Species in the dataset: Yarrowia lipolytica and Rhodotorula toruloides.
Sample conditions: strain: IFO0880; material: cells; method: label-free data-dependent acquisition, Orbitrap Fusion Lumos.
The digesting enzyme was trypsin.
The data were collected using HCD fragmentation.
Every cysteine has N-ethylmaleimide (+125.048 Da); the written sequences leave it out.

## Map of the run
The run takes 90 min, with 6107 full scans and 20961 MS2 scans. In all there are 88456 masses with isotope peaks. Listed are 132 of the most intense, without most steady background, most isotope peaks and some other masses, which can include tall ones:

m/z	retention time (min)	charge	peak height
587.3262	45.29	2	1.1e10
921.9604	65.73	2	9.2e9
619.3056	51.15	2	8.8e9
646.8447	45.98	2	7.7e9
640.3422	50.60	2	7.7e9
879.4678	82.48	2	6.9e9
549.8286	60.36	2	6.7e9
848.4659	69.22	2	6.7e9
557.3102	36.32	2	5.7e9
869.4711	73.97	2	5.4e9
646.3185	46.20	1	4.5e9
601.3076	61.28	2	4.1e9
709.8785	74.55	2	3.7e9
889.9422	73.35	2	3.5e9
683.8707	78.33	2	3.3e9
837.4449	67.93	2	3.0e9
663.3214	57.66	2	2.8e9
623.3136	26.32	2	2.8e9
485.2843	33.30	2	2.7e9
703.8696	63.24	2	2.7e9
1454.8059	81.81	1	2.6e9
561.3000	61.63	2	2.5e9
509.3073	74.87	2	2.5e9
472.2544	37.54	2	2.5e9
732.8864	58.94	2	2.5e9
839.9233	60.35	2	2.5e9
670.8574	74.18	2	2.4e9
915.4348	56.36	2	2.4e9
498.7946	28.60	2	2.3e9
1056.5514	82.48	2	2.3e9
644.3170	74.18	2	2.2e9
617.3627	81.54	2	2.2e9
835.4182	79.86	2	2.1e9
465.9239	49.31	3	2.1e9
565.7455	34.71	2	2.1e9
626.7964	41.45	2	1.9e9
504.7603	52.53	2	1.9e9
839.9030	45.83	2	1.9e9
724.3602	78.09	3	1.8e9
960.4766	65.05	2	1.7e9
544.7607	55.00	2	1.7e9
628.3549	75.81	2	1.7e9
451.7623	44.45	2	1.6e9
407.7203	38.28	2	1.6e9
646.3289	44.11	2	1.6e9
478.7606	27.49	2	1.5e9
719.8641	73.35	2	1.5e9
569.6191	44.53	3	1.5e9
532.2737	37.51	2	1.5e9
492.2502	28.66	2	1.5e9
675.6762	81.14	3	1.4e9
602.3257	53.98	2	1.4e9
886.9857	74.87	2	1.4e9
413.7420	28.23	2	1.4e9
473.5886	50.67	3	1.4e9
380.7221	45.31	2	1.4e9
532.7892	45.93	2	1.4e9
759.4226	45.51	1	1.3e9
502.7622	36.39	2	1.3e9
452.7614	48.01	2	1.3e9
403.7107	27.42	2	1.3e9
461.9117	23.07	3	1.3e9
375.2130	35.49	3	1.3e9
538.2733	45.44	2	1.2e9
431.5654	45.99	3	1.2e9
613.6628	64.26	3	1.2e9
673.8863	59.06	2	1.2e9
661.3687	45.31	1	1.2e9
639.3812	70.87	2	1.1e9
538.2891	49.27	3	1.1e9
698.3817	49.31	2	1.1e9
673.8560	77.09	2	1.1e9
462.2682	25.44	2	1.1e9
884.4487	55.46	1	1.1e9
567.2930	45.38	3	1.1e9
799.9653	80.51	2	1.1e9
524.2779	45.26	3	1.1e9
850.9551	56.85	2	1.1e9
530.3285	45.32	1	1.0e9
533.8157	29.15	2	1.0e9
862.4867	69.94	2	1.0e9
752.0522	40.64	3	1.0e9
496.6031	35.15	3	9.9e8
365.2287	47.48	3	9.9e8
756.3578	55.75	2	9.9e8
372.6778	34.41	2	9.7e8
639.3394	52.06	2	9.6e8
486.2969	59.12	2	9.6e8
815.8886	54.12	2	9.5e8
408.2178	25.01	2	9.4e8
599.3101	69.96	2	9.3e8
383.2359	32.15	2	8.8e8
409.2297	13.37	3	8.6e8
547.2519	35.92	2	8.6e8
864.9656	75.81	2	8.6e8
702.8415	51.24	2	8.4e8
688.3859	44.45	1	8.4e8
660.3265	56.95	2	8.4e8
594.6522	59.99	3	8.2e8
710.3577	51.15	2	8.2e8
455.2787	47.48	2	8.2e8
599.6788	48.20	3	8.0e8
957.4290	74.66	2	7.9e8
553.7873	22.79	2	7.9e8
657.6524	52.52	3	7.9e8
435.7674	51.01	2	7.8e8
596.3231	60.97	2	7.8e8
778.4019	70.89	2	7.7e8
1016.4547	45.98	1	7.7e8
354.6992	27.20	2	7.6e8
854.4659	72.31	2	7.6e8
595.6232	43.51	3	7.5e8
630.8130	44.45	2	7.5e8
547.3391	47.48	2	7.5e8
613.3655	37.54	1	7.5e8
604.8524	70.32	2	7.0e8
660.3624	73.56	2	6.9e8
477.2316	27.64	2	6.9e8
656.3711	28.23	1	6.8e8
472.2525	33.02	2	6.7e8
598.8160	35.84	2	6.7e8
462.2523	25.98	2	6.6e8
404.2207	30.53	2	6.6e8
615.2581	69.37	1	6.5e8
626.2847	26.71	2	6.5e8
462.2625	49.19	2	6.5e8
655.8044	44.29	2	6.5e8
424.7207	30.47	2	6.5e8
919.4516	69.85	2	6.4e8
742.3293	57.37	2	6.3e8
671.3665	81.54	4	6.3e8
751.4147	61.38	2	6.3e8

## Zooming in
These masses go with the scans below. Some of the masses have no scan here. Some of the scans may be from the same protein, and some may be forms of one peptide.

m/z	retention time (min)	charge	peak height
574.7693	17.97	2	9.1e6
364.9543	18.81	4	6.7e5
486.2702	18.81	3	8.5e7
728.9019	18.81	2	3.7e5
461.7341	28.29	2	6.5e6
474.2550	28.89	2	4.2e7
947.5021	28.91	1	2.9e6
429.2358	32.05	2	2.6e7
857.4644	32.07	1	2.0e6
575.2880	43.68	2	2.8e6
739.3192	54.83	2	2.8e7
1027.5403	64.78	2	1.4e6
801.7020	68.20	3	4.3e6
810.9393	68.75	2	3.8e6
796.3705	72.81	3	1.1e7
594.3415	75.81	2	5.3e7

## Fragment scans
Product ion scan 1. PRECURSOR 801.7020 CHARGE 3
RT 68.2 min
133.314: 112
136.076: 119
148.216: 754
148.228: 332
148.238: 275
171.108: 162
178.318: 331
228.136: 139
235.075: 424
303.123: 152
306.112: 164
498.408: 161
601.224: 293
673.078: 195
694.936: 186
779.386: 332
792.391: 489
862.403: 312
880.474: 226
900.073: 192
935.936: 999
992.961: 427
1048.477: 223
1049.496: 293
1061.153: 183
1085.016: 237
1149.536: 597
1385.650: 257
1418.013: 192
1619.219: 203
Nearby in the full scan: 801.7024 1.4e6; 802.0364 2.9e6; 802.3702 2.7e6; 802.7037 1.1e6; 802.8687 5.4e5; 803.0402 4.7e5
Peptide call: M(ox)SALNPAWMHVTWGAGGSTQER - 90%
Protein: RHTO0S15e04522g1_1 (RHTO0S_15e04522g, A0A061BDE3)
Matched peaks: {"y9+": 862.403, "y10+": 1048.477, "y11+": 1149.536, "y13+": 1385.650, "y18++": 992.961, "y19++": 1049.496, "y20++": 1085.016, "b2+": 235.075, "b3+": 306.112, "b18++": 935.936, "internal-LN": 228.136}

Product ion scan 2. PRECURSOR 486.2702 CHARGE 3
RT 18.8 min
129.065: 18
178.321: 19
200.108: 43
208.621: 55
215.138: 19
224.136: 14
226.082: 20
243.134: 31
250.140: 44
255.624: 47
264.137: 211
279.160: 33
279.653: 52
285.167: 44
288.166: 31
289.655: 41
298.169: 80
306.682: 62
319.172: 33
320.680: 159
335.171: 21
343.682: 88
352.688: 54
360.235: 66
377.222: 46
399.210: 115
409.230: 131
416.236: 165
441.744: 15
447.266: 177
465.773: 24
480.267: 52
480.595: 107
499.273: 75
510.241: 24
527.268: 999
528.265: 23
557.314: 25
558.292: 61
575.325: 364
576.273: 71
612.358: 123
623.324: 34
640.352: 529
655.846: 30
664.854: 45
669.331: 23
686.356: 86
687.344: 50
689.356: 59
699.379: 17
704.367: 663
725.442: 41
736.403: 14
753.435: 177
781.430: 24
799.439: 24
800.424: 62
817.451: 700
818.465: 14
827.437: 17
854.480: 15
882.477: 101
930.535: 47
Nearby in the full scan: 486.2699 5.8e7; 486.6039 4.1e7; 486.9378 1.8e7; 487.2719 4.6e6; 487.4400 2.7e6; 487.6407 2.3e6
Peptide call: RGANQILEQSGRK - 99%
Protein: Uncharacterized protein (FGENESH: predicted gene_1.249, A0A0K3C6B4)
Matched peaks: {"y3+": 360.235, "y4+": 447.266, "y4++": 224.136, "y5+": 575.325, "y5++": 288.166, "y6+": 704.367, "y6++": 352.688, "y7+": 817.451, "y7++": 409.230, "y8+": 930.535, "y8++": 465.773, "b3+": 285.167, "b4+": 399.210, "b4++": 200.108, "b5+": 527.268, "b5++": 264.137, "b6+": 640.352, "b6++": 320.680, "b7+": 753.435, "b7++": 377.222, "b8+": 882.477, "b8++": 441.744, "b12++": 655.846, "y5-H2O+": 557.314, "y5-H2O++": 279.160, "y5-NH3++": 279.653, "y6-H2O+": 686.356, "y6-NH3+": 687.344, "y6-H2O++": 343.682, "y7-H2O+": 799.439, "y7-NH3+": 800.424, "b5-NH3+": 510.241, "b5-NH3++": 255.624, "b6-NH3+": 623.324, "b7-NH3+": 736.403, "a5+": 499.273, "a6+": 612.358, "a7+": 725.442, "a8+": 854.480, "precursor-H2O+++": 480.267, "precursor-NH3+++": 480.595, "internal-GA": 129.065, "internal-LE-CO": 215.138, "internal-LE": 243.134}

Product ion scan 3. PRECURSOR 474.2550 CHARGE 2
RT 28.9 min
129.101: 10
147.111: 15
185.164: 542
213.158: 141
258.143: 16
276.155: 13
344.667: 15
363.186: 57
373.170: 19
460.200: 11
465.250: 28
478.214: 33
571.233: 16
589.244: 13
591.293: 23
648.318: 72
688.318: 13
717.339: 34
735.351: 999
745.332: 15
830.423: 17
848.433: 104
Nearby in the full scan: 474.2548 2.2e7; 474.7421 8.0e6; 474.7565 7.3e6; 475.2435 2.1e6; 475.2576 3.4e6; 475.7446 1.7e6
Peptide call: VISGLDSEK - 99%
Protein: Peptide hydrolase (FGENESH: predicted gene_10.253, A0A0K3CM66)
Matched peaks: {"y1+": 147.111, "y2+": 276.155, "y3+": 363.186, "y4+": 478.214, "y5+": 591.293, "y6+": 648.318, "y7+": 735.351, "y8+": 848.433, "b2+": 213.158, "y1-H2O+": 129.101, "y2-H2O+": 258.143, "y4-H2O+": 460.200, "y7-H2O+": 717.339, "y8-H2O+": 830.423, "a2+": 185.164, "precursor-H2O++": 465.250, "internal-SGLD": 373.170}

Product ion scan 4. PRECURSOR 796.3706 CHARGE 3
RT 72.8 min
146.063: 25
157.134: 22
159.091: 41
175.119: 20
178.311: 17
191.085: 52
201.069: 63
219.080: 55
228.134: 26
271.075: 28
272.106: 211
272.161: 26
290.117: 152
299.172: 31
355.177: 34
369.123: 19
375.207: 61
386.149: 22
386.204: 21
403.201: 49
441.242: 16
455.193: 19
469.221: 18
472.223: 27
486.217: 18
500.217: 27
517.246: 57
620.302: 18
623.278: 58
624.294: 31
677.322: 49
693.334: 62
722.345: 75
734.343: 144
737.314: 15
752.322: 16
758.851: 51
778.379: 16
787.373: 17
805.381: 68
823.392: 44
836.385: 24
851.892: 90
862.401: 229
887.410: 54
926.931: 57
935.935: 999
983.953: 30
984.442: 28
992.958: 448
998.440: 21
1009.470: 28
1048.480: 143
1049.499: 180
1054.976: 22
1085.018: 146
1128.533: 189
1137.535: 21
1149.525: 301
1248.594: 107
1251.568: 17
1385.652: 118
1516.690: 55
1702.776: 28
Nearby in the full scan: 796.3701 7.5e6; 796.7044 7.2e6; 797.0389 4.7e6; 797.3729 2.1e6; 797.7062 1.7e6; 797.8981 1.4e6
Compared with scan 1, this peptide measures about 15.99 Da lighter. Recurring here: that scan's y9+, y10+, y11+, y13+, y18++, y19++ and y20++. Shifted by that mass: that scan's b2+ to 219.080, b3+ to 290.117.
Peptide call: MSALNPAWMHVTWGAGGSTQER - 99%
Protein: RHTO0S15e04522g1_1 (RHTO0S_15e04522g, A0A061BDE3)
Matched peaks: {"y1+": 175.119, "y5+": 620.302, "y6+": 677.322, "y7+": 734.343, "y8+": 805.381, "y9+": 862.401, "y10+": 1048.480, "y11+": 1149.525, "y12+": 1248.594, "y13+": 1385.652, "y13++": 693.334, "y14+": 1516.690, "y14++": 758.851, "y15+": 1702.776, "y15++": 851.892, "y16++": 887.410, "y17++": 935.935, "y18++": 992.958, "y19++": 1049.499, "y20++": 1085.018, "y21++": 1128.533, "b2+": 219.080, "b3+": 290.117, "b4+": 403.201, "b5+": 517.246, "y8-H2O+": 787.373, "y17-H2O++": 926.931, "y18-H2O++": 983.953, "b2-H2O+": 201.069, "b3-H2O+": 272.106, "b5-NH3+": 500.217, "b9-H2O+": 984.442, "a2+": 191.085, "a4+": 375.207, "internal-LN": 228.134, "internal-SAL": 272.161, "internal-ALN": 299.172, "internal-PAW": 355.177, "internal-SALN": 386.204, "internal-NPAW": 469.221, "internal-PAWM": 486.217, "internal-PAWMH": 623.278, "internal-PAWMHV": 722.345, "immonium W": 159.091}

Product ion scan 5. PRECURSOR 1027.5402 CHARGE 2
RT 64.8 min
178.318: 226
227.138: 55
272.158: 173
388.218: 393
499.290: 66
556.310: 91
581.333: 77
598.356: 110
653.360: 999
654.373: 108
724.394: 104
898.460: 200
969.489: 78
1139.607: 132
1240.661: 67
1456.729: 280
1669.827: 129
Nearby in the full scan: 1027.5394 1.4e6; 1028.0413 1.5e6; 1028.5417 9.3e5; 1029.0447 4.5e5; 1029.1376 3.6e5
Peptide call: SALLNVDTTLGASSAPPAPSGK - 99%
Protein: Protein arginine methyltransferase NDUFAF7 (FGENESH: predicted gene_1.70, A0A0K3C3Q9)
Matched peaks: {"y4+": 388.218, "y6+": 556.310, "y7+": 653.360, "y8+": 724.394, "y10+": 898.460, "y11+": 969.489, "y13+": 1139.607, "y14+": 1240.661, "y16+": 1456.729, "y18+": 1669.827, "b3+": 272.158, "b5+": 499.290, "b6+": 598.356, "b6-NH3+": 581.333}

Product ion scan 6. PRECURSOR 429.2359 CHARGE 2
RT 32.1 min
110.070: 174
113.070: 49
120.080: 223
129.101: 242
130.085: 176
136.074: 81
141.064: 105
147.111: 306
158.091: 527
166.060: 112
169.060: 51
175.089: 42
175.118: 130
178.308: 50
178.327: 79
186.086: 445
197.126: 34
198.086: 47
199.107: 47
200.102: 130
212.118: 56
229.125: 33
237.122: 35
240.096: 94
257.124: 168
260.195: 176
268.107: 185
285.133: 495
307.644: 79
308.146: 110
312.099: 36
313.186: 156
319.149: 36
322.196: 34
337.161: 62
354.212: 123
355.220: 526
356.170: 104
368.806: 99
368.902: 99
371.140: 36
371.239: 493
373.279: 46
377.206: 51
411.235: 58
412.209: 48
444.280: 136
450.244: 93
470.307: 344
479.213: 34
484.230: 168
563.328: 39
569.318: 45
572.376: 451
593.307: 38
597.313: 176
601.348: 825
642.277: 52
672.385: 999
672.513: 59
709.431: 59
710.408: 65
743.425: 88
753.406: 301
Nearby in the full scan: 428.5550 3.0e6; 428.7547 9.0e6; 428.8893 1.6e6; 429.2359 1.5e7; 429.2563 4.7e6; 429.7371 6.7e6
Peptide call: NAAMVPVR - 99%
Protein: BY PROTMAP: gi|472585383|gb|EMS22937.1| ATPase,AAA-type domain containing protein [Rhodosporidium toruloides NP11] gi|647399506|emb|CDR44339.1| RHTO0S09e02828g1_1 [Rhodosporidium toruloides] (FGENESH: predicted gene_11.228, A0A0K3CRT3)
Matched peaks: {"y1+": 175.118, "y3+": 371.239, "y4+": 470.307, "y5+": 601.348, "y6+": 672.385, "y7+": 743.425, "b2+": 186.086, "b3+": 257.124, "y3-NH3+": 354.212, "b2-NH3+": 169.060, "b3-NH3+": 240.096, "b4-NH3+": 371.140, "a2+": 158.091, "internal-VP": 197.126}

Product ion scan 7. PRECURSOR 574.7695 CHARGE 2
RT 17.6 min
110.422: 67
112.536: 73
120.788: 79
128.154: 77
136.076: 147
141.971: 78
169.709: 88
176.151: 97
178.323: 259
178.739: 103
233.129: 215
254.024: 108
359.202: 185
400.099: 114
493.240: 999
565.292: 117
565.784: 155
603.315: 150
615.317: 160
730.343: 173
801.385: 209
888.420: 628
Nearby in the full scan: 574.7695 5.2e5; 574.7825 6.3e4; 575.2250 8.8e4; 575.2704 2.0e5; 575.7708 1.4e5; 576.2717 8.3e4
Peptide call: YPSADQQPSR - 99%
Protein: Uncharacterized protein (FGENESH: predicted gene_1.249, A0A0K3C6B4)
Matched peaks: {"y3+": 359.202, "y5+": 615.317, "y6+": 730.343, "y7+": 801.385, "y8+": 888.420, "y9++": 493.240, "a2+": 233.129, "immonium Y": 136.076}

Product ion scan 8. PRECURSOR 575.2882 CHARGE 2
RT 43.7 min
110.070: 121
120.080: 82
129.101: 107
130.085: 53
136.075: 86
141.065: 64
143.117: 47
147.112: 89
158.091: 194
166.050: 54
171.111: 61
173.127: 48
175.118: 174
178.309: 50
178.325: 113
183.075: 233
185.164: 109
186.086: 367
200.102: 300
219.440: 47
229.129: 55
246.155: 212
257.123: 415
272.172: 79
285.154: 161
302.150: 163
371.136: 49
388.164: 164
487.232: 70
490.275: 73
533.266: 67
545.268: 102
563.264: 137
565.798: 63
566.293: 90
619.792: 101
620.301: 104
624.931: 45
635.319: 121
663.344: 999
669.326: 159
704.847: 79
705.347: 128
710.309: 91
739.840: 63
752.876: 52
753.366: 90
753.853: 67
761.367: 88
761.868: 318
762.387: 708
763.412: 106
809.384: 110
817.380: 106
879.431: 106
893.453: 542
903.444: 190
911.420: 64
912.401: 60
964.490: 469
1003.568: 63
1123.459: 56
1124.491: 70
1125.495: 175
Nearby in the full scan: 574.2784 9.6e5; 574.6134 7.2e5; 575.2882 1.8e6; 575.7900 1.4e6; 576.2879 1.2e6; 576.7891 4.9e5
Compared with scan 6, this peptide measures about 292.10 Da heavier. The peaks in common include that scan's b2+ and b3+. Shifted by that mass: scan 6's y3+ to 663.344 (y5+ here), y5+ to 893.453 (y7+ here), y6+ to 964.490 (y8+ here).
Peptide call: NAAMVPVREY - 99%
Protein: BY PROTMAP: gi|472585383|gb|EMS22937.1| ATPase,AAA-type domain containing protein [Rhodosporidium toruloides NP11] gi|647399506|emb|CDR44339.1| RHTO0S09e02828g1_1 [Rhodosporidium toruloides] (FGENESH: predicted gene_11.228, A0A0K3CRT3)
Matched peaks: {"y4+": 566.293, "y5+": 663.344, "y7+": 893.453, "y8+": 964.490, "b2+": 186.086, "b3+": 257.123, "b4+": 388.164, "b5+": 487.232, "b4-NH3+": 371.136, "a2+": 158.091, "a3+": 229.129, "internal-AMV": 302.150, "immonium Y": 136.075}

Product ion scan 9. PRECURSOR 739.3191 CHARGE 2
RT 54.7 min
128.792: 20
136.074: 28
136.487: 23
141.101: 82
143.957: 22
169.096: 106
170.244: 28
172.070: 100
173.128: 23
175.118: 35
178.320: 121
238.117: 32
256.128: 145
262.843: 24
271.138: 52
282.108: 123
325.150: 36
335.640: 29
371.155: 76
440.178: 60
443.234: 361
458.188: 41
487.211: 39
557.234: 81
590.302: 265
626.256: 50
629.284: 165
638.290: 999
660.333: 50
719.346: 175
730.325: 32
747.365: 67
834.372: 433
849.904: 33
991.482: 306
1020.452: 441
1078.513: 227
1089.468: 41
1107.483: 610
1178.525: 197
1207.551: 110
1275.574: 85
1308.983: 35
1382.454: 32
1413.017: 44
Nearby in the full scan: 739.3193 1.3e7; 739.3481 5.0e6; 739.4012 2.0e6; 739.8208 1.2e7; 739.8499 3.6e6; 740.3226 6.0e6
Peptide call: DSPASWDEFPNGR - 99%
Protein: RHTO0S15e04522g1_1 (RHTO0S_15e04522g, A0A061BDE3)
Matched peaks: {"y1+": 175.118, "y4+": 443.234, "y5+": 590.302, "y6+": 719.346, "y7+": 834.372, "y8+": 1020.452, "y9+": 1107.483, "y10+": 1178.525, "y11+": 1275.574, "y11++": 638.290, "b4+": 371.155, "b5+": 458.188, "y9-H2O+": 1089.468, "y11-H2O++": 629.284, "b3-H2O+": 282.108, "b5-H2O+": 440.178, "b6-H2O+": 626.256, "internal-PA-CO": 141.101, "internal-PA": 169.096, "internal-SPA-H2O": 238.117, "internal-SPA": 256.128, "internal-PASWD": 557.234}
Apparently also in the isolation window: GNVESPFSGIEGER (2+, m/z 739.35): b2+ 172.070, b3+ 271.138, b5+ 487.211, y6+ 660.333, y7+ 747.365, y9+ 991.482, y10+ 1078.513, y11+ 1207.551

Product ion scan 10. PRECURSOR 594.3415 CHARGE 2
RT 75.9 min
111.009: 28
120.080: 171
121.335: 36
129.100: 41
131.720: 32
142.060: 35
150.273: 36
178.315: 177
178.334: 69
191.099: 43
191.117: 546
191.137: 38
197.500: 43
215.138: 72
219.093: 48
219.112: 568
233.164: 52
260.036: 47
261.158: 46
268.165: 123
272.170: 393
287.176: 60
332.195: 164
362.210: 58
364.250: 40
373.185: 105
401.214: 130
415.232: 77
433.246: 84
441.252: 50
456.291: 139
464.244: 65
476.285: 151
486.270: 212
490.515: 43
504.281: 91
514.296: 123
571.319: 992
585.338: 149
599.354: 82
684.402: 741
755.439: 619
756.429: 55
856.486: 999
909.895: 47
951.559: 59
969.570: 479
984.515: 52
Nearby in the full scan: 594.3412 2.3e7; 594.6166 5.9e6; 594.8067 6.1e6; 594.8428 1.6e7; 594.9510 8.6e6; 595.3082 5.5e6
Peptide call: AFLTALGLEPR - 99%
Protein: Protein arginine methyltransferase NDUFAF7 (FGENESH: predicted gene_1.70, A0A0K3C3Q9)
Matched peaks: {"y2+": 272.170, "y3+": 401.214, "y4+": 514.296, "y5+": 571.319, "y6+": 684.402, "y7+": 755.439, "y8+": 856.486, "y9+": 969.570, "b2+": 219.112, "b3+": 332.195, "b4+": 433.246, "b5+": 504.281, "y9-H2O+": 951.559, "y9-H2O++": 476.285, "b4-H2O+": 415.232, "b5-H2O+": 486.270, "b6-H2O+": 599.354, "a2+": 191.117, "precursor-H2O++": 585.338, "internal-LT": 215.138, "internal-FL-CO": 233.164, "internal-FL": 261.158, "internal-FLT": 362.210, "immonium F": 120.080}

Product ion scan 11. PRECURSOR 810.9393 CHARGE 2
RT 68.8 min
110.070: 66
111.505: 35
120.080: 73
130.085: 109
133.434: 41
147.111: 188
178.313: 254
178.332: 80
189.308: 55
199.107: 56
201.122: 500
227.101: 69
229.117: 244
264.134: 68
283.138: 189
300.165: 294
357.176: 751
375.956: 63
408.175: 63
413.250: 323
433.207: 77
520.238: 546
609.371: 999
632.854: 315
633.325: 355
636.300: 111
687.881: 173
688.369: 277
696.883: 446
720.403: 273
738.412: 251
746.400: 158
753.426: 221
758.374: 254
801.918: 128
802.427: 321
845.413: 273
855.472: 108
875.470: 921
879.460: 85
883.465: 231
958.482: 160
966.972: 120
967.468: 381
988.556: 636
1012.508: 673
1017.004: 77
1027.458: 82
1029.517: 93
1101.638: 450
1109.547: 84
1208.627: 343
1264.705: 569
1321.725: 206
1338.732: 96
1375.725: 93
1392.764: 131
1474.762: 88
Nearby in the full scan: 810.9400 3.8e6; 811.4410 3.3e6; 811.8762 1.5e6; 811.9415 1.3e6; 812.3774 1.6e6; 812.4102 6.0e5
Peptide call: DIQYLLHEPVLH(ox)K - 90%
Protein: Pescadillo homolog (FGENESH: predicted gene_8.443, A0A0K3CJ99)
Matched peaks: {"y1+": 147.111, "y2+": 300.165, "y3+": 413.250, "y5+": 609.371, "y6+": 738.412, "y7+": 875.470, "y8+": 988.556, "y9+": 1101.638, "y10+": 1264.705, "y10++": 632.854, "y11+": 1392.764, "y11++": 696.883, "y12++": 753.426, "b2+": 229.117, "b3+": 357.176, "b4+": 520.238, "b5+": 633.325, "b6+": 746.400, "b7+": 883.465, "b8+": 1012.508, "b10+": 1208.627, "b12+": 1474.762, "y1-NH3+": 130.085, "y2-NH3+": 283.138, "y6-H2O+": 720.403, "y11-NH3+": 1375.725, "y11-H2O++": 687.881, "y11-NH3++": 688.369, "a2+": 201.122, "a7+": 855.472, "precursor-NH3++": 802.427, "internal-EP-CO": 199.107, "internal-EP": 227.101, "immonium H": 110.070}

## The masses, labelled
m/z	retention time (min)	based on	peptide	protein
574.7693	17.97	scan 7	YPSADQQPSR	Uncharacterized protein (A0A0K3C6B4)
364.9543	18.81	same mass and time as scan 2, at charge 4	RGANQILEQSGRK	Uncharacterized protein (A0A0K3C6B4)
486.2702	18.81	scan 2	RGANQILEQSGRK	Uncharacterized protein (A0A0K3C6B4)
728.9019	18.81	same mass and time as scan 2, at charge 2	RGANQILEQSGRK	Uncharacterized protein (A0A0K3C6B4)
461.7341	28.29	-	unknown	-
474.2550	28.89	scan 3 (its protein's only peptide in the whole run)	VISGLDSEK	Peptide hydrolase (A0A0K3CM66) (rests on one peptide)
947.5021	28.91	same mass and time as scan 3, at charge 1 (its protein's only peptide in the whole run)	VISGLDSEK	Peptide hydrolase (A0A0K3CM66) (rests on one peptide)
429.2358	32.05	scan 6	NAAMVPVR	BY PROTMAP: gi|472585383|gb|EMS22937.1| ATPase,AAA-type domain containing protein [Rhodosporidium toruloides NP11] gi|647399506|emb|CDR44339.1| RHTO0S09e02828g1_1 [Rhodosporidium toruloides] (A0A0K3CRT3)
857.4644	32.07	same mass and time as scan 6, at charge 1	NAAMVPVR	BY PROTMAP: gi|472585383|gb|EMS22937.1| ATPase,AAA-type domain containing protein [Rhodosporidium toruloides NP11] gi|647399506|emb|CDR44339.1| RHTO0S09e02828g1_1 [Rhodosporidium toruloides] (A0A0K3CRT3)
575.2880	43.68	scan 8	NAAMVPVREY	BY PROTMAP: gi|472585383|gb|EMS22937.1| ATPase,AAA-type domain containing protein [Rhodosporidium toruloides NP11] gi|647399506|emb|CDR44339.1| RHTO0S09e02828g1_1 [Rhodosporidium toruloides] (A0A0K3CRT3)
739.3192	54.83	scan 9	DSPASWDEFPNGR	RHTO0S15e04522g1_1 (A0A061BDE3)
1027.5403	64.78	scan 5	SALLNVDTTLGASSAPPAPSGK	Protein arginine methyltransferase NDUFAF7 (A0A0K3C3Q9)
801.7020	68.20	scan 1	M(ox)SALNPAWMHVTWGAGGSTQER	RHTO0S15e04522g1_1 (A0A061BDE3)
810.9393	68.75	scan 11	DIQYLLHEPVLH(ox)K	Pescadillo homolog (A0A0K3CJ99)
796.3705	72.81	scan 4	MSALNPAWMHVTWGAGGSTQER	RHTO0S15e04522g1_1 (A0A061BDE3)
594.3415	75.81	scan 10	AFLTALGLEPR	Protein arginine methyltransferase NDUFAF7 (A0A0K3C3Q9)

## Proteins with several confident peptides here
- Scans 1, 4 and 9: 2 peptides of RHTO0S15e04522g1_1 (RHTO0S_15e04522g, A0A061BDE3). These scans cover residues 53-74 and 353-365 of its 633 residues.
- Scans 2 and 7: 2 peptides of Uncharacterized protein (FGENESH: predicted gene_1.249, A0A0K3C6B4). These scans cover residues 166-178 and 284-293 of its 377 residues.
- Scans 5 and 10: 2 peptides of Protein arginine methyltransferase NDUFAF7 (FGENESH: predicted gene_1.70, A0A0K3C3Q9). These scans cover residues 326-347 and 455-465 of its 521 residues.
- Scans 6 and 8: 2 peptides of BY PROTMAP: gi|472585383|gb|EMS22937.1| ATPase,AAA-type domain containing protein [Rhodosporidium toruloides NP11] gi|647399506|emb|CDR44339.1| RHTO0S09e02828g1_1 [Rhodosporidium toruloides] (FGENESH: predicted gene_11.228, A0A0K3CRT3). These scans cover residues 321-330 of its 381 residues.